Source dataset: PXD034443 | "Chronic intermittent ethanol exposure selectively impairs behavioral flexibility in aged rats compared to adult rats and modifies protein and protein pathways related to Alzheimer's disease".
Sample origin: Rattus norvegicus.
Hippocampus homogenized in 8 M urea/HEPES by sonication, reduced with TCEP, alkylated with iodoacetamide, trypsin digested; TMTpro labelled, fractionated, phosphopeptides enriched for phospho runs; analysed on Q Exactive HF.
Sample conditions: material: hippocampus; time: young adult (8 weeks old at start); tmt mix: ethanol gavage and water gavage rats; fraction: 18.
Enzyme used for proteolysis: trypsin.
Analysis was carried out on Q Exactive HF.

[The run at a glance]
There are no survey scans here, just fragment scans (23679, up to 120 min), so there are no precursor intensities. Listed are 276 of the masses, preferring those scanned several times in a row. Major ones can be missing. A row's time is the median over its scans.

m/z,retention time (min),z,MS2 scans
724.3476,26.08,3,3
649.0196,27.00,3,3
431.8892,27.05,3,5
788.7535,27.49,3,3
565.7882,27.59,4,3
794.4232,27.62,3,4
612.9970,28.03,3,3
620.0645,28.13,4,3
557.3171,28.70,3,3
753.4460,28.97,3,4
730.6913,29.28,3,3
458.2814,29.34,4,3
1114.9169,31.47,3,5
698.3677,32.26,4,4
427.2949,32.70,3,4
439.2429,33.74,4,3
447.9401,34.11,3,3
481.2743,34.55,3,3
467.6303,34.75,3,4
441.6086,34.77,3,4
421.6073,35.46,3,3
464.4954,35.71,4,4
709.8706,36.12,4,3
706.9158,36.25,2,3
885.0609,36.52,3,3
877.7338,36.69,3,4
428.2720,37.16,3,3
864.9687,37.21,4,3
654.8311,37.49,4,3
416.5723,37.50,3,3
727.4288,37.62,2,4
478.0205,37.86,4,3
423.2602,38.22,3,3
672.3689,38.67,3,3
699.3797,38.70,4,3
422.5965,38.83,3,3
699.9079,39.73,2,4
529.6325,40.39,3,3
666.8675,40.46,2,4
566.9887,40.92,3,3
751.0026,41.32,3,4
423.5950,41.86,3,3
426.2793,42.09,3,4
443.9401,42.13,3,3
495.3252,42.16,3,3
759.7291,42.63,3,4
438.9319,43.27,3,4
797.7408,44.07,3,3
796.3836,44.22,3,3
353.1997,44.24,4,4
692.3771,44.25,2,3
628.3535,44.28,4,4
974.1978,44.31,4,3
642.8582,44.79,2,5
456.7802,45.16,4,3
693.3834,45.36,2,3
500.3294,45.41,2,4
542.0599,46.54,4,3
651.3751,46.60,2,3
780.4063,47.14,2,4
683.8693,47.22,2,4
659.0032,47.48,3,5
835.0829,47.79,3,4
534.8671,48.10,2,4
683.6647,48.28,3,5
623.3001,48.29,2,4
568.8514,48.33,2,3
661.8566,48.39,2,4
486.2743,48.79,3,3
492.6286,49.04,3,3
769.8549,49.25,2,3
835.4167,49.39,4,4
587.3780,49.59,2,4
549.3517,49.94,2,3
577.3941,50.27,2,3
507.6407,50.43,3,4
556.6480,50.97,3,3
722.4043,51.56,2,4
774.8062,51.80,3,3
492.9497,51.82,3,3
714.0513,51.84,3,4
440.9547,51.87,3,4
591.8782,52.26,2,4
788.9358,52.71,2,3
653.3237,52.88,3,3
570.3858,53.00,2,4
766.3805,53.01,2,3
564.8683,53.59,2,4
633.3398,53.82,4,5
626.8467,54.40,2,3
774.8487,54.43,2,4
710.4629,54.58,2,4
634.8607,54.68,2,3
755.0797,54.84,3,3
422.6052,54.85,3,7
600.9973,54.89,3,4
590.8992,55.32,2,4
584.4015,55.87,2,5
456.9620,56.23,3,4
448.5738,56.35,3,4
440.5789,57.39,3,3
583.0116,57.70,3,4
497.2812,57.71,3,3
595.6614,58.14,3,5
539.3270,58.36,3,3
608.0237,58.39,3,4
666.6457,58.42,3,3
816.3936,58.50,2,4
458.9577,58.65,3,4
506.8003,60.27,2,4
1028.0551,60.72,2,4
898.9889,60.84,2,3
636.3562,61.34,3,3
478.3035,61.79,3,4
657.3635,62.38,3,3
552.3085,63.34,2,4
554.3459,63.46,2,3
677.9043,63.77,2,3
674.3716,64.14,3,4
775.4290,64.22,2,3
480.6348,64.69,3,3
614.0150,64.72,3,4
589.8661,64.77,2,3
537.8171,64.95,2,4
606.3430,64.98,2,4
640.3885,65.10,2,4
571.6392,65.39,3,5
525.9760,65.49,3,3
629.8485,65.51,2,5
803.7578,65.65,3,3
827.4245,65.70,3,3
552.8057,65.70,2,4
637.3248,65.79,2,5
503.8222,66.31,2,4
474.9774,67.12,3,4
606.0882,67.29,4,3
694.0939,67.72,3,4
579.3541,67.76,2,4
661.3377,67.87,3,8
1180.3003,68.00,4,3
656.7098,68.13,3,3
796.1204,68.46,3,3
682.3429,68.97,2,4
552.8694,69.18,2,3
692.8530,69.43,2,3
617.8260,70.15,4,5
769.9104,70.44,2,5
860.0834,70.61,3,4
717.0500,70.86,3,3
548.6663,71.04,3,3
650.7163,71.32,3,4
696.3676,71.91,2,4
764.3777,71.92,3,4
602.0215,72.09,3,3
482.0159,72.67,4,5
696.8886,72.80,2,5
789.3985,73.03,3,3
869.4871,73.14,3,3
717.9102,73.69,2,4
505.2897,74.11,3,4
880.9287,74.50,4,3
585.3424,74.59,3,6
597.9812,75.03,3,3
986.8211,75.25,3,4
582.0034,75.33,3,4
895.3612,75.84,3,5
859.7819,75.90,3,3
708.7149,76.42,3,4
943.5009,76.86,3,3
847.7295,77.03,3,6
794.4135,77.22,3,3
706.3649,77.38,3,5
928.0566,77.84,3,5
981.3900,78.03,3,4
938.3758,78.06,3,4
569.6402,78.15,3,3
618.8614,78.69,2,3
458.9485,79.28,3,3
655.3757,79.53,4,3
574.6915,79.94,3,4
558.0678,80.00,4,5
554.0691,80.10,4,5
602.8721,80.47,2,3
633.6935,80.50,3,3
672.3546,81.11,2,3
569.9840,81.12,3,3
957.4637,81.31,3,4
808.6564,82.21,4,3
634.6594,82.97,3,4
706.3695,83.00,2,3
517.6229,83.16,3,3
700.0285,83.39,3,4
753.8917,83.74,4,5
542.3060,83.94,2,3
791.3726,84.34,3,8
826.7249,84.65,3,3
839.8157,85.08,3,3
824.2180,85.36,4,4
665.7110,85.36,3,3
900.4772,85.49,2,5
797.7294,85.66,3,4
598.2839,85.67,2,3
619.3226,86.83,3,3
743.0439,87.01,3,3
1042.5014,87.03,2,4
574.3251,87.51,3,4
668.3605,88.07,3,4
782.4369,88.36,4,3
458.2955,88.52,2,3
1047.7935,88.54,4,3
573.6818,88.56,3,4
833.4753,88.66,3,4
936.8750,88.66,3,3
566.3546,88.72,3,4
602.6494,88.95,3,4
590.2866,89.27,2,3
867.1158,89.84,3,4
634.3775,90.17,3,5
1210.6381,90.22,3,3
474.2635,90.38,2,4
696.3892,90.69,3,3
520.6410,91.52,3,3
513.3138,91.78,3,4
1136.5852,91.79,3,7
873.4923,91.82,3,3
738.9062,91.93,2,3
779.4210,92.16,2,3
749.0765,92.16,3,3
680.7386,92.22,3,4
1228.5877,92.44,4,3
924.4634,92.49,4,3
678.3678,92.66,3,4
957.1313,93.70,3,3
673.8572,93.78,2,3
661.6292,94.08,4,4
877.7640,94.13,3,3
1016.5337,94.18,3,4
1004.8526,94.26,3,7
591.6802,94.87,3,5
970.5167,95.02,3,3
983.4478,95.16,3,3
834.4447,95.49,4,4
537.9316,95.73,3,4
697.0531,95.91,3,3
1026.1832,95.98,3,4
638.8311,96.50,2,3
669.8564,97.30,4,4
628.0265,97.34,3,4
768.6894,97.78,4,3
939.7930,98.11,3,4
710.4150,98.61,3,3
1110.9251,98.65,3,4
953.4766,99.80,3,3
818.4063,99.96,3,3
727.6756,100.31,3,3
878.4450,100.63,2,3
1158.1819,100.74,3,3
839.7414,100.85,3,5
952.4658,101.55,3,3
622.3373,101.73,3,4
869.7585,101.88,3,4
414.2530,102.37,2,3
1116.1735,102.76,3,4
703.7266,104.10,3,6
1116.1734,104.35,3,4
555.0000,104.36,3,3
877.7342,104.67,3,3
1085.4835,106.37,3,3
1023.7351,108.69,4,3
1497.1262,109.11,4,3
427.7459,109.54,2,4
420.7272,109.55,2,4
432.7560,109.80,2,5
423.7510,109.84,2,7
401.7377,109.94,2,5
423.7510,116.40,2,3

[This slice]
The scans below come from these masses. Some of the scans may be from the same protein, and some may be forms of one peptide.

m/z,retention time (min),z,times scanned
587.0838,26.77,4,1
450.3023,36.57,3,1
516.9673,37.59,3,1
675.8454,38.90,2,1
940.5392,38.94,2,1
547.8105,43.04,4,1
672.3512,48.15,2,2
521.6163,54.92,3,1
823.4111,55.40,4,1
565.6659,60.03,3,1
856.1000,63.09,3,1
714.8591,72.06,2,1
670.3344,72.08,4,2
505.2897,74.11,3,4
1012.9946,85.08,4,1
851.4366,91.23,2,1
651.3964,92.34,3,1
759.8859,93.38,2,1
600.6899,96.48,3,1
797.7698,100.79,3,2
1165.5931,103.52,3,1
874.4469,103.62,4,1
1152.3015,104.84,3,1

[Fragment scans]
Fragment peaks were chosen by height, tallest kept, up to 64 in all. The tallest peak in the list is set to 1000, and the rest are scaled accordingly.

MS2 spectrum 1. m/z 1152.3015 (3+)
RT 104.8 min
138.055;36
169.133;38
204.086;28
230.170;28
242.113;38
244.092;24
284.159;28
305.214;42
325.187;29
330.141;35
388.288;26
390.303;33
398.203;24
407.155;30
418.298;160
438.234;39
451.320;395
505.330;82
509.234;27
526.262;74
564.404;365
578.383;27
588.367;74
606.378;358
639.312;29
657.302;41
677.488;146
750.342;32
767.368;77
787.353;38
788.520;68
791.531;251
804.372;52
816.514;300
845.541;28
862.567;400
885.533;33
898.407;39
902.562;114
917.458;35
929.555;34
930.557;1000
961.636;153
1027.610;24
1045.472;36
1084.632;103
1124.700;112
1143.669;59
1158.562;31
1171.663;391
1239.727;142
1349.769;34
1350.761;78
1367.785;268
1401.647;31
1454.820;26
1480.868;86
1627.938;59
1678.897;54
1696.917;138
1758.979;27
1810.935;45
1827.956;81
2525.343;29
Matched peaks:
  451.320 y1 +K[+304.2071]
  564.404 y2 +L
  677.488 y3 +L
  791.531 y4 +N
  862.567 y5 +A
  961.636 y6 +V
  1124.700 y7 +Y
  1239.727 y8 +D
  1480.868 y10 +IQ
  1627.938 y11 +F
  1758.979 y12 +M
  2525.343 y20
  418.298 b1 +[+304.2071]-I
  505.330 b2 +S
  606.378 b3 +T
  816.514 b5 +PL
  930.557 b6 +N
  1027.610 b7 +P
  1084.632 b8 +G
  1171.663 b9 +S
  1367.785 b11 +PV
  1454.820 b12 +S
  1696.917 b14 +NQ
  1827.956 b15 +M
  845.541 y5-NH3
  588.367 b3-H2O
  1349.769 b11-H2O
  1350.761 b11-NH3
  1678.897 b14-H2O
  1810.935 b15-NH3
  390.303 a1
  578.383 a3
  788.520 a5
  902.562 a6
  1143.669 a9
  242.113 int(PGS)
  244.092 int(QD)
  284.159 int(SPV)
  325.187 int(PLN)
  330.141 int(SNQ)
  398.203 int(PVSN)
  407.155 int(QDY)
  438.234 int(PGSPV)
  526.262 int(PVSNQ)
  657.302 int(PVSNQM)
  305.214 tag ion
ID: [+304.2071]-ISTPLNPGSPVSNQMFIQDYVANLLK[+304.2071]
P(correct): 0.99
Source protein: Exportin-1 (Xpo1, Q80U96)

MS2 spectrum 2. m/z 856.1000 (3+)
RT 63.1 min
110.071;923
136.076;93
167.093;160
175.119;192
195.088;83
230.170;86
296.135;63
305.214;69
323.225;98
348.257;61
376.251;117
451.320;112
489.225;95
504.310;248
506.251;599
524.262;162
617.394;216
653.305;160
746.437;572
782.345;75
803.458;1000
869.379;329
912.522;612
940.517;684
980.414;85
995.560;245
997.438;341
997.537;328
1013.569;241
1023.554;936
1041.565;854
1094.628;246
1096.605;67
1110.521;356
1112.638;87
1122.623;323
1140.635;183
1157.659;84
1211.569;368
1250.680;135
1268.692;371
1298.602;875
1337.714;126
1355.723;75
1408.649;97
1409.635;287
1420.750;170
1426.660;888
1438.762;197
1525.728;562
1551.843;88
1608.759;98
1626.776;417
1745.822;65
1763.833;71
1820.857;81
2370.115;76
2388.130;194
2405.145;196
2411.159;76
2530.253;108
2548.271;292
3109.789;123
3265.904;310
Matched peaks:
  175.119 y1 +R
  524.262 y3 +W[+15.9949]F
  653.305 y4 +E
  782.345 y5 +E
  869.379 y6 +S
  997.438 y7 +Q
  1110.521 y8 +L
  1211.569 y9 +T
  1298.602 y10 +S
  1426.660 y11 +Q
  1525.728 y12 +V
  1626.776 y13 +T
  1763.833 y14 +H
  1820.857 y15 +G
  376.251 b1 +[+304.2071]-A
  504.310 b2 +Q
  617.394 b3 +L
  746.437 b4 +E
  803.458 b5 +G
  940.517 b6 +H
  1041.565 b7 +T
  1140.635 b8 +V
  1268.692 b9 +Q
  1355.723 b10 +S
  506.251 y3-H2O
  980.414 y7-NH3
  1408.649 y11-H2O
  1409.635 y11-NH3
  1608.759 y13-H2O
  1745.822 y14-H2O
  1023.554 b7-H2O
  1122.623 b8-H2O
  1250.680 b9-H2O
  1337.714 b10-H2O
  1438.762 b11-H2O
  1551.843 b12-H2O
  348.257 a1
  912.522 a6
  1013.569 a7
  1112.638 a8
  167.093 int(GH-CO)
  195.088 int(GH)
  296.135 int(GHT)
  110.071 immonium H
  305.214 tag ion
ID: [+304.2071]-AQLEGHTVQSTLQSEEW[+15.9949]FR
P(correct): 0.75
Source protein: Neurofilament heavy polypeptide (Nefh, P16884), if the peptide is right

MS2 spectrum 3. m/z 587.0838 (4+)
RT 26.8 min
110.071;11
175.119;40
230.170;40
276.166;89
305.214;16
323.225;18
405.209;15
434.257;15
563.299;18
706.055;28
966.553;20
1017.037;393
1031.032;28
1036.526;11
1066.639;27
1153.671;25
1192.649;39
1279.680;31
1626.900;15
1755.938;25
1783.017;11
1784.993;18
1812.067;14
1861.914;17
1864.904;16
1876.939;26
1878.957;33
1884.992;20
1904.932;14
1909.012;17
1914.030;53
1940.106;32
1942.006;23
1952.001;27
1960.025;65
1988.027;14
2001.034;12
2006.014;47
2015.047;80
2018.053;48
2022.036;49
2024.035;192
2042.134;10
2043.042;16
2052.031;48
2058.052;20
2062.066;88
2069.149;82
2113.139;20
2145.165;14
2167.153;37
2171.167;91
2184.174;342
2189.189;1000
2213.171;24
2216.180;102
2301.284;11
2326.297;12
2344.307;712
Matched peaks:
  175.119 y1 +R
  276.166 y2 +T
  405.209 y3 +E
  966.553 y5 +K[+304.2071]E
  1192.649 y7 +PE
  1279.680 y8 +S
  1783.017 y10 +AK[+304.2071]
  434.257 b1 +[+304.2071]-E
  563.299 b2 +E
  1066.639 b4 +AK[+304.2071]
  1153.671 b5 +S
  1812.067 b8 +PEK[+304.2071]
  305.214 tag ion
ID: [+304.2071]-EEAK[+304.2071]SPEK[+304.2071]EETR
P(correct): 0.90
Source protein: Neurofilament heavy polypeptide (Nefh, P16884)

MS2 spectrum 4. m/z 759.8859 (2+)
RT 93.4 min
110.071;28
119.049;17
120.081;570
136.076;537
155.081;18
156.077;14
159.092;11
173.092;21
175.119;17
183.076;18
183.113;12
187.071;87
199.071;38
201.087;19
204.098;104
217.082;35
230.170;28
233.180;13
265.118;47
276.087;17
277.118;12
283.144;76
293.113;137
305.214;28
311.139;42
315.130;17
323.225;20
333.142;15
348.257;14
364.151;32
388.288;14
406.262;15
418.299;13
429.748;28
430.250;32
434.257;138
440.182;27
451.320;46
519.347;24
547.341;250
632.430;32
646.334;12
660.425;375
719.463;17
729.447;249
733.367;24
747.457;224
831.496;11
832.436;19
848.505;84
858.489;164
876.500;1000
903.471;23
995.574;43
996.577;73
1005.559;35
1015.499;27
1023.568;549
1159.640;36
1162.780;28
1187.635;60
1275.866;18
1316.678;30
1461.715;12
Matched peaks:
  204.098 y2 +AN
  333.142 y3 +E
  434.257 b1 +[+304.2071]-E
  547.341 b2 +L
  660.425 b3 +L
  747.457 b4 +S
  876.500 b5 +E
  1023.568 b6 +F
  187.071 y2-NH3
  315.130 y3-H2O
  729.447 b4-H2O
  858.489 b5-H2O
  1005.559 b6-H2O
  406.262 a1
  519.347 a2
  632.430 a3
  719.463 a4
  848.505 a5
  995.574 a6
  173.092 int(EA-CO)
  183.076 int(EA-H2O)
  199.071 int(SE-H2O)
  201.087 int(EA)
  217.082 int(SE)
  265.118 int(YE-CO)
  277.118 int(EF)
  283.144 int(FY-CO)
  293.113 int(YE)
  311.139 int(FY)
  364.151 int(SEF)
  440.182 int(EFY)
  120.081 immonium F
  136.076 immonium Y
  305.214 tag ion
ID: [+304.2071]-ELLSEFYEAN
P(correct): 0.99
Source protein: Protein RUFY3 (Rufy3, Q5FVJ0)

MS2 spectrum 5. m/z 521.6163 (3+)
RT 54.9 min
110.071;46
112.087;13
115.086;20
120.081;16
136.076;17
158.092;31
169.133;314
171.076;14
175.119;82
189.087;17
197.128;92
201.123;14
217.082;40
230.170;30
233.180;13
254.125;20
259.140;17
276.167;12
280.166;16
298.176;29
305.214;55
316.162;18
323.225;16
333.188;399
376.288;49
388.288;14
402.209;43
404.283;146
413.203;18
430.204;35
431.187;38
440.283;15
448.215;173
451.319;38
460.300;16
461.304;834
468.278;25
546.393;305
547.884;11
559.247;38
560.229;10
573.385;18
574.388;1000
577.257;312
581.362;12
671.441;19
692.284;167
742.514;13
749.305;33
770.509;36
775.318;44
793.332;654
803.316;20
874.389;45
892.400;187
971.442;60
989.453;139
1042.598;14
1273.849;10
Matched peaks:
  175.119 y1 +R
  276.167 y2 +T
  333.188 y3 +G
  448.215 y4 +N[+0.9840]
  577.257 y5 +E
  692.284 y6 +D
  793.332 y7 +T
  892.400 y8 +V
  989.453 y9 +P
  404.283 b1 +[+304.2071]-V
  461.304 b2 +G
  574.388 b3 +I
  671.441 b4 +P
  770.509 b5 +V
  158.092 y1-NH3
  259.140 y2-NH3
  316.162 y3-NH3
  430.204 y4-H2O
  431.187 y4-NH3
  559.247 y5-H2O
  560.229 y5-NH3
  775.318 y7-H2O
  874.389 y8-H2O
  971.442 y9-H2O
  376.288 a1
  546.393 a3
  742.514 a5
  169.133 int(PV-CO)
  189.087 int(TD-CO)
  197.128 int(PV)
  201.123 int(VT)
  217.082 int(TD)
  280.166 int(PVT-H2O)
  298.176 int(PVT)
  413.203 int(PVTD)
  112.087 immonium R-NH3
  305.214 tag ion
ID: [+304.2071]-VGIPVTDEN[+0.9840]GTR
P(correct): 0.99
Source protein: Sideroflexin-1 (Sfxn1, Q63965)

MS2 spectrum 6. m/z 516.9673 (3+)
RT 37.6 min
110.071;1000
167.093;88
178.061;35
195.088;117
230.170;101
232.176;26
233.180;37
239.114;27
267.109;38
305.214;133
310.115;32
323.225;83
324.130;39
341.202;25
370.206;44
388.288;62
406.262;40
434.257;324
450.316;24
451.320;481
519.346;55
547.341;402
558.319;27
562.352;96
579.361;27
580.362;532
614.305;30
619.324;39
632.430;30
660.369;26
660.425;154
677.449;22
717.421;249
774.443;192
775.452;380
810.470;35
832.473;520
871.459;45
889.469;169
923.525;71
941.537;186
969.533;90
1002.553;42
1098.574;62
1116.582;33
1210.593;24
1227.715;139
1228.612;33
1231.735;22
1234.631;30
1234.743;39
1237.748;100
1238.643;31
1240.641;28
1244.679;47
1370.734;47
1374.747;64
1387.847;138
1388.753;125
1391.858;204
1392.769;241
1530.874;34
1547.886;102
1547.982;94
Matched peaks:
  451.320 y1 +K[+304.2071]
  580.362 y2 +E
  717.421 y3 +H
  774.443 y4 +G
  889.469 y5 +D
  1002.553 y6 +I
  558.319 y7(2+) +L
  434.257 b1 +[+304.2071]-E
  547.341 b2 +L
  660.425 b3 +I
  775.452 b4 +D
  832.473 b5 +G
  969.533 b6 +H
  1098.574 b7 +E
  562.352 y2-H2O
  871.459 y5-H2O
  406.262 a1
  519.346 a2
  632.430 a3
  941.537 a6
  167.093 int(GH-CO)
  195.088 int(GH)
  239.114 int(HE-CO)
  267.109 int(HE)
  310.115 int(DGH)
  324.130 int(GHE)
  110.071 immonium H
  305.214 tag ion
ID: [+304.2071]-ELIDGHEK[+304.2071]
P(correct): 0.99
Source protein: Pleckstrin homology domain-containing family G member 5 (Plekhg5, Q6RFZ7)

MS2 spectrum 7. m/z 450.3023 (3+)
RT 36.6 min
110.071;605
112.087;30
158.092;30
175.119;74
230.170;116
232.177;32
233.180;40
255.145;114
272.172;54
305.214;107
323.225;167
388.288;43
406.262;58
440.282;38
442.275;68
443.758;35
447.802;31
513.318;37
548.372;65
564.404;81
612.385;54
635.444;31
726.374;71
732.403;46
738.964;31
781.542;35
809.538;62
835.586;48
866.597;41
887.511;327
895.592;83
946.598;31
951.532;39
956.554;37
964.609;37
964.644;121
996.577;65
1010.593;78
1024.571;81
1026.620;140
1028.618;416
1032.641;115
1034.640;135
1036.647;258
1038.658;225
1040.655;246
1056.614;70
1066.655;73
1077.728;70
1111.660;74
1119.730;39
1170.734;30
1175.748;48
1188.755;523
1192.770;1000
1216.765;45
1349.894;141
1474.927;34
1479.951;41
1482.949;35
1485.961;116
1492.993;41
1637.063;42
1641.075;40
Matched peaks:
  175.119 y1 +R
  272.172 y2 +P
  442.275 y4 +GL
  513.318 y5 +A
  612.385 y6 +V
  964.644 b4
  1077.728 b5 +L
  158.092 y1-NH3
  255.145 y2-NH3
  112.087 immonium R-NH3
  305.214 tag ion
ID: [+304.2071]-K[+304.2071]VAGLPR
P(correct): 0.90
Source protein: Mevalonate kinase (Mvk, P17256)

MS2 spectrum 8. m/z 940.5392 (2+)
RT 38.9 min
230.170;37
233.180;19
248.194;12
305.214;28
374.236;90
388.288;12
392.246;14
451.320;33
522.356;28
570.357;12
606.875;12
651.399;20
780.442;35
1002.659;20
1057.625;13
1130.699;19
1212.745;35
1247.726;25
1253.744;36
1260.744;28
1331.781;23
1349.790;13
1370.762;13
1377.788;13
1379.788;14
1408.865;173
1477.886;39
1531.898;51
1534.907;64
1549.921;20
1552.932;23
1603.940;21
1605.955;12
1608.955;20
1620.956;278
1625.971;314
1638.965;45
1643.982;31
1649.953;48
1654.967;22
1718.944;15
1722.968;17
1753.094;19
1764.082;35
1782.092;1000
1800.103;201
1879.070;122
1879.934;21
Matched peaks:
  451.320 y1 +K[+304.2071]
  522.356 y2 +A
  651.399 y3 +E
  780.442 y4 +E
  1212.745 y5 +K[+304.2071]
  606.875 y5(2+)
  1408.865 y7 +PV
  570.357 b3-H3PO4
  1002.659 b4-H3PO4
  1260.744 b6-H3PO4
  1331.781 b7-H3PO4
  305.214 tag ion
ID: [+304.2071]-S[+79.9663]PVK[+304.2071]EEAK[+304.2071]
P(correct): 0.90
Source protein: Neurofilament heavy polypeptide (Nefh, P16884)

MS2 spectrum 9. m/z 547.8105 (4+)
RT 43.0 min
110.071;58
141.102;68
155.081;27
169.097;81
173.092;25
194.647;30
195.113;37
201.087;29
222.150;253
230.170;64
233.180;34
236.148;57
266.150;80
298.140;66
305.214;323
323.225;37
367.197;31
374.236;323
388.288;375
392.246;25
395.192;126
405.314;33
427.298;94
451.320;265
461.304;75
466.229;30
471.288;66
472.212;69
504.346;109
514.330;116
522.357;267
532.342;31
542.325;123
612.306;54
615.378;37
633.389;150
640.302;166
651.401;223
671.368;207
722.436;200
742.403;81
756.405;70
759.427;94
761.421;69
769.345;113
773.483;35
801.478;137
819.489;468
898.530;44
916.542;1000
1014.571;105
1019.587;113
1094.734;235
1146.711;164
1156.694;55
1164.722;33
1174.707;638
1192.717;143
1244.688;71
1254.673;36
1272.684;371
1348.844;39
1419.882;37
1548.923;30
Matched peaks:
  451.320 y1 +K[+304.2071]
  522.357 y2 +A
  651.401 y3 +E
  722.436 y4 +A
  819.489 y5 +P
  916.542 y6 +P
  1348.844 y7 +K[+304.2071]
  1419.882 y8 +A
  1548.923 y9 +E
  472.212 b1 +[+304.2071]-S[+79.9663]
  640.302 b3 +PA
  769.345 b4 +E
  1272.684 b6 +AK[+304.2071]
  504.346 y2-H2O
  633.389 y3-H2O
  801.478 y5-H2O
  898.530 y6-H2O
  471.288 b2-H3PO4
  542.325 b3-H3PO4
  671.368 b4-H3PO4
  742.403 b5-H3PO4
  1174.707 b6-H3PO4
  1254.673 b6-H2O
  612.306 a3
  1244.688 a6
  141.102 int(PA-CO)
  169.097 int(PA)
  173.092 int(AE-CO)
  195.113 int(PP)
  201.087 int(AE)
  266.150 int(PPA)
  298.140 int(PAE)
  395.192 int(PPAE)
  466.229 int(PPAEA)
  305.214 tag ion
ID: [+304.2071]-S[+79.9663]PAEAK[+304.2071]PPAEAK[+304.2071]
P(correct): 0.99
Source protein: Neurofilament heavy polypeptide (Nefh, P16884)

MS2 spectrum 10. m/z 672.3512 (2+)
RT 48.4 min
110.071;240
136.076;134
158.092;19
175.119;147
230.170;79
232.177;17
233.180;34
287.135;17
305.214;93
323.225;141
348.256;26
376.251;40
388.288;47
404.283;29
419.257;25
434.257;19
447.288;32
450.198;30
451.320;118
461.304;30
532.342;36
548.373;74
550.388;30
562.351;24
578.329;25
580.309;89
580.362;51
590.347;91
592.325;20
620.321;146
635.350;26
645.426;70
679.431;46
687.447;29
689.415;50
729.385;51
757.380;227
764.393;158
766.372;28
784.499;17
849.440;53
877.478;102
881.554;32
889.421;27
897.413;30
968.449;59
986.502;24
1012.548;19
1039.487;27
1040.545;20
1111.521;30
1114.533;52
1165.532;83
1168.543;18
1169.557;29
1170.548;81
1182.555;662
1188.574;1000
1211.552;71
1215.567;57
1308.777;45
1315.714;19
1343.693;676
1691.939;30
Matched peaks:
  175.119 y1 +R
  580.309 y4 +LYE
  766.372 y6 +GE
  897.413 y7 +M
  968.449 y8 +A
  376.251 b1 +[+304.2071]-A
  447.288 b2 +A
  578.329 b3 +M
  635.350 b4 +G
  764.393 b5 +E
  877.478 b6 +L
  1040.545 b7 +Y
  158.092 y1-NH3
  287.135 y2-NH3
  450.198 y3-NH3
  348.256 a1
  1012.548 a7
  1343.693 parent
  136.076 immonium Y
  305.214 tag ion
ID: [+304.2071]-AAMGELYER
P(correct): 0.99
Source protein: Neurofilament heavy polypeptide (Nefh, P16884)

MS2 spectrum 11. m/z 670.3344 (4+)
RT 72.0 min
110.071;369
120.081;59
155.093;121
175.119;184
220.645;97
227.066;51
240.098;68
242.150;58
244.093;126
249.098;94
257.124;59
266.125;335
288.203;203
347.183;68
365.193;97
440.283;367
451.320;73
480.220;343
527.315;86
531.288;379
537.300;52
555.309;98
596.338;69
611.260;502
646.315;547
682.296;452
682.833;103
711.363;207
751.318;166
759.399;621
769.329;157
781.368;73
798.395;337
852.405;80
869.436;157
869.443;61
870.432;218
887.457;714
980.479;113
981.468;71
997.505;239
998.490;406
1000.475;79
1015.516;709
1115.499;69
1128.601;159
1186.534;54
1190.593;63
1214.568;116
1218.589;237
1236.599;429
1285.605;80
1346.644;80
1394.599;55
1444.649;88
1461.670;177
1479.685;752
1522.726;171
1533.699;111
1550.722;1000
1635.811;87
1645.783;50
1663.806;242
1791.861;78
Matched peaks:
  175.119 y1 +R
  288.203 y2 +L
  531.288 y4 +NE
  646.315 y5 +D
  759.399 y6 +L
  887.457 y7 +Q
  1015.516 y8 +Q
  1128.601 y9 +I
  1236.599 b8
  682.833 b9(2+) +Q
  1479.685 b10 +D
  1550.722 b11 +A
  1663.806 b12 +I
  1791.861 b13 +Q
  869.443 y7-H2O
  870.432 y7-NH3
  997.505 y8-H2O
  998.490 y8-NH3
  1218.589 b8-H2O
  1346.644 b9-H2O
  1461.670 b10-H2O
  1533.699 b11-NH3
  1645.783 b12-H2O
  1522.726 a11
  1635.811 a12
  242.150 int(IQ)
  244.093 int(QD)
  257.124 int(QQ)
  110.071 immonium H
ID: [+304.2071]-HQVDMASYQDAIQQLDNELR
P(correct): 0.99
Source protein: Neurofilament heavy polypeptide (Nefh, P16884)

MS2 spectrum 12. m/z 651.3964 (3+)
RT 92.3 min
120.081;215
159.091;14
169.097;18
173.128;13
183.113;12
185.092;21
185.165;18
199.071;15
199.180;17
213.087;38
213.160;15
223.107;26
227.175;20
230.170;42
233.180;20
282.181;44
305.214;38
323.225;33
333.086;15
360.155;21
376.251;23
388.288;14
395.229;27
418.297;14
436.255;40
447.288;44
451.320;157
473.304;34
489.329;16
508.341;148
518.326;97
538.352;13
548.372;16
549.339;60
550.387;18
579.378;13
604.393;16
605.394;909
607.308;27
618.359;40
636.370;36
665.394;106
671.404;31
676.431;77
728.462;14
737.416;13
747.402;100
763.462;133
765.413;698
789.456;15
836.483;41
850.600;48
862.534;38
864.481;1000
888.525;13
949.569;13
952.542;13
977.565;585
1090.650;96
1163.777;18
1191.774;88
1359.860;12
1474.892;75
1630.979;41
Matched peaks:
  451.320 y1 +K[+304.2071]
  508.341 y2 +G
  605.394 y3 +P
  676.431 y4 +A
  763.462 y5 +S
  862.534 y6 +V
  436.255 b1 +[+304.2071]-M
  549.339 b2 +L
  636.370 b3 +S
  765.413 b4 +E
  864.481 b5 +V
  977.565 b6 +L
  1090.650 b7 +L
  618.359 b3-H2O
  747.402 b4-H2O
  737.416 a4
  836.483 a5
  949.569 a6
  169.097 int(AP)
  185.165 int(VL-CO)
  199.180 int(LL-CO)
  213.160 int(VL)
  227.175 int(LL)
  305.214 tag ion
ID: [+304.2071]-MLSEVLLVSAPGK[+304.2071]
P(correct): 0.99
Source protein: Mevalonate kinase (Mvk, P17256)

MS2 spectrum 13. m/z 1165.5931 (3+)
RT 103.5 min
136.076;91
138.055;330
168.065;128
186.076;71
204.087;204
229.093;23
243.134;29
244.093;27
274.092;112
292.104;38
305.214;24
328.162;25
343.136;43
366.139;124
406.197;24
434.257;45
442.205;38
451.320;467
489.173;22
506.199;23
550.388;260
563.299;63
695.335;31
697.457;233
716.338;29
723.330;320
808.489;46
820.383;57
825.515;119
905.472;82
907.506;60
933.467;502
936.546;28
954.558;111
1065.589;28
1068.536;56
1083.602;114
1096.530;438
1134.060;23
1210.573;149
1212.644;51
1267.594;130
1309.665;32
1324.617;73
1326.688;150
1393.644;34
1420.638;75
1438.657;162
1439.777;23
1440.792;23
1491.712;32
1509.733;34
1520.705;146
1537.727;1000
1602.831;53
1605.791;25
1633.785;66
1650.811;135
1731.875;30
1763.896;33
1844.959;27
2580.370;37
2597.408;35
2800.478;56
Matched peaks:
  451.320 y1 +K[+304.2071]
  550.388 y2 +V
  697.457 y3 +F
  825.515 y4 +Q
  954.558 y5 +E
  1083.602 y6 +E
  1212.644 y7 +E
  1326.688 y8 +N
  1439.777 y9 +L
  1602.831 y10 +Y
  1731.875 y11 +E
  1844.959 y12 +L
  434.257 b1 +[+304.2071]-E
  563.299 b2 +E
  723.330 b3 +C[+57.0215]
  820.383 b4 +P
  933.467 b5 +L
  1096.530 b6 +Y
  1210.573 b7 +N
  1267.594 b8 +G
  1324.617 b9 +G
  1438.657 b10 +N
  1537.727 b11 +V
  1650.811 b12 +I
  1763.896 b13 +L
  808.489 y4-NH3
  936.546 y5-H2O
  1065.589 y6-H2O
  1309.665 y8-NH3
  1420.638 b10-H2O
  1520.705 b11-NH3
  1633.785 b12-NH3
  695.335 a3
  905.472 a5
  1068.536 a6
  1509.733 a11
  229.093 int(NGG)
  243.134 int(LE)
  244.093 int(NE)
  328.162 int(GGNV)
  343.136 int(NGGN)
  406.197 int(LEY)
  136.076 immonium Y
  305.214 tag ion
  1440.792 y9+i
ID: [+304.2071]-EEC[+57.0215]PLYNGGNVILEYLNEEEQFVK[+304.2071]
P(correct): 0.99
Source protein: AN1-type zinc finger protein 1 (Zfand1, A6IH39)

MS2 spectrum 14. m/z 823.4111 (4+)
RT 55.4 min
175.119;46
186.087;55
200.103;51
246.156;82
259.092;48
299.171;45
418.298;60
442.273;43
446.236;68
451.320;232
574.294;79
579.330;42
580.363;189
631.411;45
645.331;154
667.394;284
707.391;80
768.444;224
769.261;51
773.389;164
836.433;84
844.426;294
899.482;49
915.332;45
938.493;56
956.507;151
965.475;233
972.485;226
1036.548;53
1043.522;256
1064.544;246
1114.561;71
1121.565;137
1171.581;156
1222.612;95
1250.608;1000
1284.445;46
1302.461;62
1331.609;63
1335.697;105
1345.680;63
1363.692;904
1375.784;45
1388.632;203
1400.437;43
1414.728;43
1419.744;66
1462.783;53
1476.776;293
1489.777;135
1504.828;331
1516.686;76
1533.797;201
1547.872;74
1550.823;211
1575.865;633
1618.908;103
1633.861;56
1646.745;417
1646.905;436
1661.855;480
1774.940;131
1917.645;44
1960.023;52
Matched peaks:
  175.119 y1 +R
  246.156 y2 +A
  446.236 y4 +AE
  574.294 y5 +Q
  645.331 y6 +A
  773.389 y7 +Q
  844.426 y8 +A
  972.485 y9 +Q
  1043.522 y10 +A
  1114.561 y11 +A
  1171.581 y12 +G
  1331.609 y13 +C[+57.0215]
  1388.632 y14 +G
  1516.686 y15 +Q
  442.273 b1 +[+304.2071]-H
  579.330 b2 +H
  707.391 b3 +Q
  836.433 b4 +E
  965.475 b5 +E
  1064.544 b6 +V
  1121.565 b7 +G
  1250.608 b8 +E
  1363.692 b9 +L
  1476.776 b10 +L
  1533.797 b11 +G
  1661.855 b12 +Q
  1774.940 b13 +I
  1960.023 b15 +QG
  1345.680 b9-H2O
  1036.548 a6
  1222.612 a8
  1335.697 a9
  1633.861 a12
  186.087 int(GQ)
  200.103 int(AQ)
  259.092 int(EE)
  299.171 int(LGQ)
ID: [+304.2071]-HHQEEVGELLGQIQGC[+57.0215]GAAQAQAQAEAR
P(correct): 0.99
Source protein: Neurofilament heavy polypeptide (Nefh, P16884)

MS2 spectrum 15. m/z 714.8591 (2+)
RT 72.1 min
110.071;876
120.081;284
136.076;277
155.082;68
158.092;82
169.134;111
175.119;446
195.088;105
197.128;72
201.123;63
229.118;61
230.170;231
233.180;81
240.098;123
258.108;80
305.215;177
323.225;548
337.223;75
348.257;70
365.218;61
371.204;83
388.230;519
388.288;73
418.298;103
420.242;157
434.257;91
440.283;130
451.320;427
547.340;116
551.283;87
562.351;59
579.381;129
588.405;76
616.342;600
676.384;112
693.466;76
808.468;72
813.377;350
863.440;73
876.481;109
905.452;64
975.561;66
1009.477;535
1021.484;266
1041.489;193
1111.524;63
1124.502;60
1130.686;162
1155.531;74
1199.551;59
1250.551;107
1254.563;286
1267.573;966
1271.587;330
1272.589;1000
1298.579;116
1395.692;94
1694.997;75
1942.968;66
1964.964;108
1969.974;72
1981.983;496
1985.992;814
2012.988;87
Matched peaks:
  175.119 y1 +R
  388.230 y3 +NV
  616.342 y5 +LD
  1009.477 y8 +MFD
  420.242 b1 +[+304.2071]-D
  551.283 b2 +M
  813.377 b4 +FD
  1041.489 b6 +LD
  1155.531 b7 +N
  158.092 y1-NH3
  371.204 y3-NH3
  120.081 immonium F
  305.215 tag ion
ID: [+304.2071]-DMFDLDNVR
P(correct): 0.99
Source protein: Mitoguardin 2 (Miga2, A6JTY1)

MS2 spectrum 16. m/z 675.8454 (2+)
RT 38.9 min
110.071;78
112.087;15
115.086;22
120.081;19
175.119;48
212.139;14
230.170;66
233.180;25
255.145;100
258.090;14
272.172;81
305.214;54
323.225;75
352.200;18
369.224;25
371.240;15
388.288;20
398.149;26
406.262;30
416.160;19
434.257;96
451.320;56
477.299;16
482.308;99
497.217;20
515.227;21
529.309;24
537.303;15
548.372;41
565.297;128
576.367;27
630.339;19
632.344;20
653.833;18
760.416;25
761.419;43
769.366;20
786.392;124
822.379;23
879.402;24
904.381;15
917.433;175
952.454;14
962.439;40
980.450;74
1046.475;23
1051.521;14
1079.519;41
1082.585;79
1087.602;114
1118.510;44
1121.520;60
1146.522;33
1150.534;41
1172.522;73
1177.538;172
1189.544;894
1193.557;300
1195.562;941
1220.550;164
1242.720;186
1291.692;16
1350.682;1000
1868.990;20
Matched peaks:
  175.119 y1 +R
  272.172 y2 +P
  371.240 y3 +V
  529.309 y5 +GT
  786.392 y7 +PC[+57.0215]
  917.433 y8 +M
  434.257 b1 +[+304.2071]-E
  565.297 b2 +M
  822.379 b4 +PC[+57.0215]
  879.402 b5 +G
  980.450 b6 +T
  1079.519 b7 +V
  255.145 y2-NH3
  769.366 y7-NH3
  962.439 b6-H2O
  406.262 a1
  537.303 a2
  952.454 a6
  1051.521 a7
  1350.682 parent
  112.087 immonium R-NH3
  305.214 tag ion
ID: [+304.2071]-EMPC[+57.0215]GTVPR
P(correct): 0.99
Source protein: Pleckstrin homology domain-containing family G member 5 (Plekhg5, Q6RFZ7)

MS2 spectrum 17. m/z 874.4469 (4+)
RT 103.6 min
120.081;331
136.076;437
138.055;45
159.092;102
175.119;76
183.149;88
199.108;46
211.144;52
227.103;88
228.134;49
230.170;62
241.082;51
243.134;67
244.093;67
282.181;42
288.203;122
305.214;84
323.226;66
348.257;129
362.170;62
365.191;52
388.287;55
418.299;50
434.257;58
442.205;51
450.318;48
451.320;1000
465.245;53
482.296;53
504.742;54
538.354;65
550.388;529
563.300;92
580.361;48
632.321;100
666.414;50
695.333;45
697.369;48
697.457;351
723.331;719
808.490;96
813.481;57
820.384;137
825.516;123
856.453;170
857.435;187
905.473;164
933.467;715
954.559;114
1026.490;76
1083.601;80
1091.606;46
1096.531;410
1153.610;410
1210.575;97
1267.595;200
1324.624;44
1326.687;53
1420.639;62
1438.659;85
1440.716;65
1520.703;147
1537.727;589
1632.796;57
The same neutral mass as scan 13, in a different charge state and at about the same time. Shared peaks include that scan's b11, y1, y2, y3, y4, y5, y6 and y8.
Matched peaks:
  451.320 y1 +K[+304.2071]
  550.388 y2 +V
  697.457 y3 +F
  825.516 y4 +Q
  954.559 y5 +E
  1083.601 y6 +E
  1326.687 y8 +NE
  434.257 b1 +[+304.2071]-E
  563.300 b2 +E
  723.331 b3 +C[+57.0215]
  820.384 b4 +P
  933.467 b5 +L
  1096.531 b6 +Y
  1210.575 b7 +N
  1267.595 b8 +G
  1324.624 b9 +G
  1438.659 b10 +N
  1537.727 b11 +V
  808.490 y4-NH3
  857.435 y11-H2O(2+)
  1420.639 b10-H2O
  1520.703 b11-NH3
  1632.796 b12-H2O
  695.333 a3
  905.473 a5
  183.149 int(PL-CO)
  211.144 int(PL)
  228.134 int(LN)
  243.134 int(LE)
  244.093 int(NE)
  120.081 immonium F
  136.076 immonium Y
  305.214 tag ion
ID: [+304.2071]-EEC[+57.0215]PLYNGGNVILEYLNEEEQFVK[+304.2071]
P(correct): 0.99
Source protein: AN1-type zinc finger protein 1 (Zfand1, A6IH39)

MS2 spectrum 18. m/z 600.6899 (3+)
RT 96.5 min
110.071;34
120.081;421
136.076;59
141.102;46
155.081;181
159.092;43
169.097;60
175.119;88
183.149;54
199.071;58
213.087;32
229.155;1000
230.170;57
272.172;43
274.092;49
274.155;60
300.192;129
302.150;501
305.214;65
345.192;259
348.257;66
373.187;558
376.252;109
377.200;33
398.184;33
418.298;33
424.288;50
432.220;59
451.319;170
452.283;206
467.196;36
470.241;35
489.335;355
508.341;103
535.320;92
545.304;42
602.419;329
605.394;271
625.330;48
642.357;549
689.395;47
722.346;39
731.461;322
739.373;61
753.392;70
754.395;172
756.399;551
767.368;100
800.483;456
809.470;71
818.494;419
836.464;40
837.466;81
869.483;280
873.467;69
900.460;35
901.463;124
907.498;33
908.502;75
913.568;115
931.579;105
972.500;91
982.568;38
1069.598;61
Matched peaks:
  175.119 y1 +R
  432.220 y3 +QE
  545.304 y4 +L
  642.357 y5 +P
  756.399 y6 +N
  869.483 y7 +I
  982.568 y8 +L
  1069.598 y9 +S
  376.252 b1 +[+304.2071]-A
  489.335 b2 +L
  602.419 b3 +L
  731.461 b4 +E
  818.494 b5 +S
  931.579 b6 +L
  625.330 y5-NH3
  739.373 y6-NH3
  800.483 b5-H2O
  913.568 b6-H2O
  348.257 a1
  305.214 tag ion
ID: [+304.2071]-ALLESLINPLQER
P(correct): 0.99
Source protein: MTSS I-BAR domain containing 2 (Mtss2, D4A3S6)

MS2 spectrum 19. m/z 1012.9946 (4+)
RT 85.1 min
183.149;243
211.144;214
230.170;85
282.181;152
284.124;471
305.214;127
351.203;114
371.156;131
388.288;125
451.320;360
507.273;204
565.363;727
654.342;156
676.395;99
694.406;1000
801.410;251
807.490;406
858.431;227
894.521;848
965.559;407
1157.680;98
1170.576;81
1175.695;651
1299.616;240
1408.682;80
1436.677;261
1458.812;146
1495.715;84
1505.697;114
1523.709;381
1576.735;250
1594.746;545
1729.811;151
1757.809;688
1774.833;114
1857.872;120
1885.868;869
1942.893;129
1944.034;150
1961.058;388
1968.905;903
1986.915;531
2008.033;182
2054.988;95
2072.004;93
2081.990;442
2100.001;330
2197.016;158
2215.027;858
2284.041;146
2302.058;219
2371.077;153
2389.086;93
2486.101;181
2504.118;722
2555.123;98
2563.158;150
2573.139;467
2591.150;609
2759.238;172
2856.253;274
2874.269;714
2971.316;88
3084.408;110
Matched peaks:
  451.320 y1 +K[+304.2071]
  565.363 y2 +N
  694.406 y3 +E
  807.490 y4 +L
  894.521 y5 +S
  965.559 y6 +A
  1175.695 y8 +PL
  1458.812 y11 +PAD
  507.273 b2 +[+304.2071]-SD
  654.342 b3 +F
  801.410 b4 +F
  858.431 b5 +G
  1170.576 b8 +PSQ
  1299.616 b9 +E
  1436.677 b10 +H
  1523.709 b11 +S
  1594.746 b12 +A
  1757.809 b13 +Y
  1885.868 b14 +Q
  1986.915 b15 +T
  2100.001 b16 +I
  2215.027 b17 +D
  2302.058 b18 +S
  2389.086 b19 +S
  2504.118 b20 +D
  2591.150 b21 +S
  2759.238 b23 +PA
  2874.269 b24 +D
  2971.316 b25 +P
  3084.408 b26 +L
  676.395 y3-H2O
  1157.680 y8-H2O
  1495.715 y25-NH3(2+)
  1505.697 b11-H2O
  1576.735 b12-H2O
  1968.905 b15-H2O
  2081.990 b16-H2O
  2197.016 b17-H2O
  2284.041 b18-H2O
  2371.077 b19-H2O
  2486.101 b20-H2O
  2573.139 b21-H2O
  2856.253 b24-H2O
  1408.682 a10
  1729.811 a13
  1857.872 a14
  2072.004 a16
  2563.158 a21
  183.149 int(PL-CO)
  211.144 int(PL)
  282.181 int(PLA)
  284.124 int(PAD)
  371.156 int(DSPA)
  305.214 tag ion
ID: [+304.2071]-SDFFGPSQEHSAYQTIDSSDSPADPLASLENK[+304.2071]
P(correct): 0.99
Source protein: Type-1 angiotensin II receptor-associated protein (Agtrap, Q642A2)

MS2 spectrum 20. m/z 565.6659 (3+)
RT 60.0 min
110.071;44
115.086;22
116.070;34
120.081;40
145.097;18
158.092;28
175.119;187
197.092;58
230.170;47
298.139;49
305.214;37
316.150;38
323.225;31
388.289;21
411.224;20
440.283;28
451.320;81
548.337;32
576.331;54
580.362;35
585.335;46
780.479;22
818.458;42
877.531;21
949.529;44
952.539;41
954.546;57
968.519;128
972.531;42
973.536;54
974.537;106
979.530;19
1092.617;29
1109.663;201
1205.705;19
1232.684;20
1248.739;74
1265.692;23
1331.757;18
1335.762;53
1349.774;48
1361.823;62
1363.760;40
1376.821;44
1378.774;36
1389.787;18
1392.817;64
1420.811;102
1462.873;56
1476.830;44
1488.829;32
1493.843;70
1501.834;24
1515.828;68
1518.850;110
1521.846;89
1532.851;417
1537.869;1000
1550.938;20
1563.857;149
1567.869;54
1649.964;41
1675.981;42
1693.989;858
Matched peaks:
  451.320 y1 +K[+304.2071]
  580.362 y2 +E
  780.479 y4 +SL
  877.531 y5 +P
  576.331 b3 +[+304.2071]-EAA
  818.458 b5 +LE
  548.337 a3
  305.214 tag ion
ID: [+304.2071]-EAALEPSLEK[+304.2071]
P(correct): 0.90
Source protein: Growth hormone-inducible transmembrane protein (Ghitm, Q5XIA8)

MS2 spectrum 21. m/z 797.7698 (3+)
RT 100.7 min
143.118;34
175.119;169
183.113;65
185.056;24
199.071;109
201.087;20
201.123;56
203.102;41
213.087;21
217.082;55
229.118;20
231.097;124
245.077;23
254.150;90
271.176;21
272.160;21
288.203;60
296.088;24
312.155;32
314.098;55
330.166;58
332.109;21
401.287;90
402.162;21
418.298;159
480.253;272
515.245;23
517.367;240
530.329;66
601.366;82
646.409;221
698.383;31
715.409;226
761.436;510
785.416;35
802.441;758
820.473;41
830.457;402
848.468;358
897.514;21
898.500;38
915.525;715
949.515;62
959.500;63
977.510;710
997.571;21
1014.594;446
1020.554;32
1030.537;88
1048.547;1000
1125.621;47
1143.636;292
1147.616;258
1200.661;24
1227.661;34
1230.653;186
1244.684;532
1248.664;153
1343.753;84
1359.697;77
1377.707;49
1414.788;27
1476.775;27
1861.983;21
Matched peaks:
  175.119 y1 +R
  288.203 y2 +L
  401.287 y3 +L
  530.329 y4 +E
  601.366 y5 +A
  715.409 y6 +N
  802.441 y7 +S
  915.525 y8 +L
  1014.594 y9 +V
  1143.636 y10 +E
  1244.684 y11 +T
  1343.753 y12 +V
  1414.788 y13 +A
  418.298 b1 +[+304.2071]-I
  517.367 b2 +V
  646.409 b3 +E
  761.436 b4 +D
  848.468 b5 +S
  977.510 b6 +E
  1048.547 b7 +A
  1147.616 b8 +V
  1248.664 b9 +T
  1377.707 b10 +E
  1476.775 b11 +V
  1861.983 b15
  271.176 y2-NH3
  698.383 y6-NH3
  785.416 y7-NH3
  897.514 y8-H2O
  898.500 y8-NH3
  997.571 y9-NH3
  1125.621 y10-H2O
  1227.661 y11-NH3
  830.457 b5-H2O
  959.500 b6-H2O
  1030.537 b7-H2O
  1230.653 b9-H2O
  1359.697 b10-H2O
  820.473 a5
  949.515 a6
  1020.554 a7
  183.113 int(VT-H2O)
  199.071 int(SE-H2O)
  201.087 int(EA)
  201.123 int(VT)
  203.102 int(TE-CO)
  213.087 int(TE-H2O)
  217.082 int(SE)
  229.118 int(VE)
  231.097 int(TE)
  245.077 int(ED)
  254.150 int(AVT-H2O)
  272.160 int(AVT)
  312.155 int(VTE-H2O)
  314.098 int(EDS-H2O)
  330.166 int(VTE)
  332.109 int(EDS)
  402.162 int(SNAE)
ID: [+304.2071]-IVEDSEAVTEVLSNAELLR
P(correct): 0.99
Source protein: 26S proteasome non-ATPase regulatory subunit 5 (Psmd5, G3V8G2)

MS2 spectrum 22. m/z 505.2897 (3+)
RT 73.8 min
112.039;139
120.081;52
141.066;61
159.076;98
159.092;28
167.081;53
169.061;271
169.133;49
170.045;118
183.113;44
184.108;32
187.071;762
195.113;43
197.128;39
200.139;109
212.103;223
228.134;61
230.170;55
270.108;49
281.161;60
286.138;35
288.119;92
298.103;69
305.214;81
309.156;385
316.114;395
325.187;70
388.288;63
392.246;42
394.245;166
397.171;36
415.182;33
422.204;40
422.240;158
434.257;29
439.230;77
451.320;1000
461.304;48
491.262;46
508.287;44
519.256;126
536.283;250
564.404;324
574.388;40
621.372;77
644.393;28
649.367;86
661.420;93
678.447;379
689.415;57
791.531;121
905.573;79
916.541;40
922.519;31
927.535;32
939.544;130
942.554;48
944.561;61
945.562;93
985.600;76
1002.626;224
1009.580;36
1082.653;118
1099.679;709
Matched peaks:
  451.320 y1 +K[+304.2071]
  564.404 y2 +I
  678.447 y3 +N
  791.531 y4 +I
  905.573 y5 +N
  1002.626 y6 +P
  1099.679 y7 +P
  187.071 b2 +[+42.0106]-SG
  316.114 b3 +E
  415.182 b4 +V
  661.420 y3-NH3
  985.600 y6-NH3
  1082.653 y7-NH3
  169.061 b2-H2O
  298.103 b3-H2O
  397.171 b4-H2O
  159.076 a2
  288.119 a3
  169.133 int(VP-CO)
  184.108 int(PN-CO)
  195.113 int(PP)
  197.128 int(VP)
  200.139 int(NI-CO)
  212.103 int(PN)
  228.134 int(NI)
  286.138 int(GEV)
  309.156 int(PPN)
  325.187 int(PNI)
  422.240 int(PPNI)
  439.230 int(PNIN)
  536.283 int(PPNIN)
  649.367 int(PPNINI)
  305.214 tag ion
ID: [+42.0106]-SGEVPPNINIK[+304.2071]
P(correct): 0.99
Source protein: Sideroflexin-1 (Sfxn1, Q63965)

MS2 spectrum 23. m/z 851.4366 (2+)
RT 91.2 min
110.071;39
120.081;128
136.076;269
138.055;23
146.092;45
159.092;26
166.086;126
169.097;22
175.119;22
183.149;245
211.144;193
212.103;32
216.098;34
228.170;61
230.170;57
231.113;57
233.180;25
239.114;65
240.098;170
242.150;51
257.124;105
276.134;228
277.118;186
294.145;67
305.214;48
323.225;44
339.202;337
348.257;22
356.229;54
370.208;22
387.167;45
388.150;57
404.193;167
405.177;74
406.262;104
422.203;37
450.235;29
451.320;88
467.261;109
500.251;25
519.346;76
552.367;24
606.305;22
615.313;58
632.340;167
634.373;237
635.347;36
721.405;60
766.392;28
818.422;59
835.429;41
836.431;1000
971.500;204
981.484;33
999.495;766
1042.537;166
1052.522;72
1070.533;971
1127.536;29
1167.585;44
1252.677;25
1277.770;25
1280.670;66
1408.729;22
Matched peaks:
  166.086 y1 +F
  294.145 y2 +Q
  422.203 y3 +Q
  632.340 y5 +PL
  406.262 b1 +[+304.2071]-T
  519.346 b2 +L
  634.373 b3 +D
  721.405 b4 +S
  836.431 b5 +D
  999.495 b6 +Y
  1070.533 b7 +A
  1167.585 b8 +P
  1280.670 b9 +L
  1408.729 b10 +Q
  276.134 y2-H2O
  277.118 y2-NH3
  404.193 y3-H2O
  405.177 y3-NH3
  615.313 y5-NH3
  818.422 b5-H2O
  1052.522 b7-H2O
  971.500 a6
  1042.537 a7
  1252.677 a9
  169.097 int(AP)
  183.149 int(PL-CO)
  211.144 int(PL)
  242.150 int(LQ)
  257.124 int(QQ)
  339.202 int(PLQ)
  370.208 int(LQQ)
  467.261 int(PLQQ)
  120.081 immonium F
  136.076 immonium Y
  305.214 tag ion
ID: [+304.2071]-TLDSDYAPLQQF
P(correct): 0.99
Source protein: Protein RUFY3 (Rufy3, Q5FVJ0)

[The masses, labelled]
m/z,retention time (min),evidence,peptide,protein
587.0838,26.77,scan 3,[+304.2071]-EEAK[+304.2071]SPEK[+304.2071]EETR,Nefh
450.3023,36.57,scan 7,[+304.2071]-K[+304.2071]VAGLPR,Mvk
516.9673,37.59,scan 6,[+304.2071]-ELIDGHEK[+304.2071],Plekhg5
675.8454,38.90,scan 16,[+304.2071]-EMPC[+57.0215]GTVPR,Plekhg5
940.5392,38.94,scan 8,[+304.2071]-S[+79.9663]PVK[+304.2071]EEAK[+304.2071],Nefh
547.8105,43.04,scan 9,[+304.2071]-S[+79.9663]PAEAK[+304.2071]PPAEAK[+304.2071],Nefh
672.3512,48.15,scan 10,[+304.2071]-AAMGELYER,Nefh
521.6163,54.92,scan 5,[+304.2071]-VGIPVTDEN[+0.9840]GTR,Sfxn1
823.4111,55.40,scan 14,[+304.2071]-HHQEEVGELLGQIQGC[+57.0215]GAAQAQAQAEAR,Nefh
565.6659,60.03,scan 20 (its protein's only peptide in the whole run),[+304.2071]-EAALEPSLEK[+304.2071],Ghitm (rests on one peptide)
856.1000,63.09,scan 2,[+304.2071]-AQLEGHTVQSTLQSEEW[+15.9949]FR (uncertain),"Nefh, if the peptide is right"
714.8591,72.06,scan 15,[+304.2071]-DMFDLDNVR,Miga2
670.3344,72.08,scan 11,[+304.2071]-HQVDMASYQDAIQQLDNELR,Nefh
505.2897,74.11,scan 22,[+42.0106]-SGEVPPNINIK[+304.2071],Sfxn1
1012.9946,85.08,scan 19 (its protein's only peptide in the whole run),[+304.2071]-SDFFGPSQEHSAYQTIDSSDSPADPLASLENK[+304.2071],Agtrap (rests on one peptide)
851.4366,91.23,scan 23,[+304.2071]-TLDSDYAPLQQF,Rufy3
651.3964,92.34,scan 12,[+304.2071]-MLSEVLLVSAPGK[+304.2071],Mvk
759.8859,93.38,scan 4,[+304.2071]-ELLSEFYEAN,Rufy3
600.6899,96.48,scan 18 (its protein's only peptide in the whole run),[+304.2071]-ALLESLINPLQER,Mtss2 (rests on one peptide)
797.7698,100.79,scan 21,[+304.2071]-IVEDSEAVTEVLSNAELLR,Psmd5
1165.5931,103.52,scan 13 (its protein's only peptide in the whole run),[+304.2071]-EEC[+57.0215]PLYNGGNVILEYLNEEEQFVK[+304.2071],Zfand1 (rests on one peptide)
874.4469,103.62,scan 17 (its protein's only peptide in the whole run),[+304.2071]-EEC[+57.0215]PLYNGGNVILEYLNEEEQFVK[+304.2071],Zfand1 (rests on one peptide)
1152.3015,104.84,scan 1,[+304.2071]-ISTPLNPGSPVSNQMFIQDYVANLLK[+304.2071],Xpo1

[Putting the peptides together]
- Scans 3, 8, 9, 10, 11 and 14: 6 peptides of Neurofilament heavy polypeptide (Nefh, P16884). These scans cover residues 136-144, 229-256, 349-368, 508-515, 720-731 and 856-867 of its 1072 residues. Scan 2 may belong here too.
- Scans 4 and 23: 2 peptides of Protein RUFY3 (Rufy3, Q5FVJ0). These scans cover residues 93-104 and 188-197 of its 469 residues.
- Scans 5 and 22: 2 peptides of Sideroflexin-1 (Sfxn1, Q63965). These scans cover residues 2-12 and 203-214 of its 322 residues.
- Scans 6 and 16: 2 peptides of Pleckstrin homology domain-containing family G member 5 (Plekhg5, Q6RFZ7). These scans cover residues 358-365 and 992-1000 of its 1039 residues.
- Scans 7 and 12: 2 peptides of Mevalonate kinase (Mvk, P17256). These scans cover residues 1-13 and 93-99 of its 395 residues.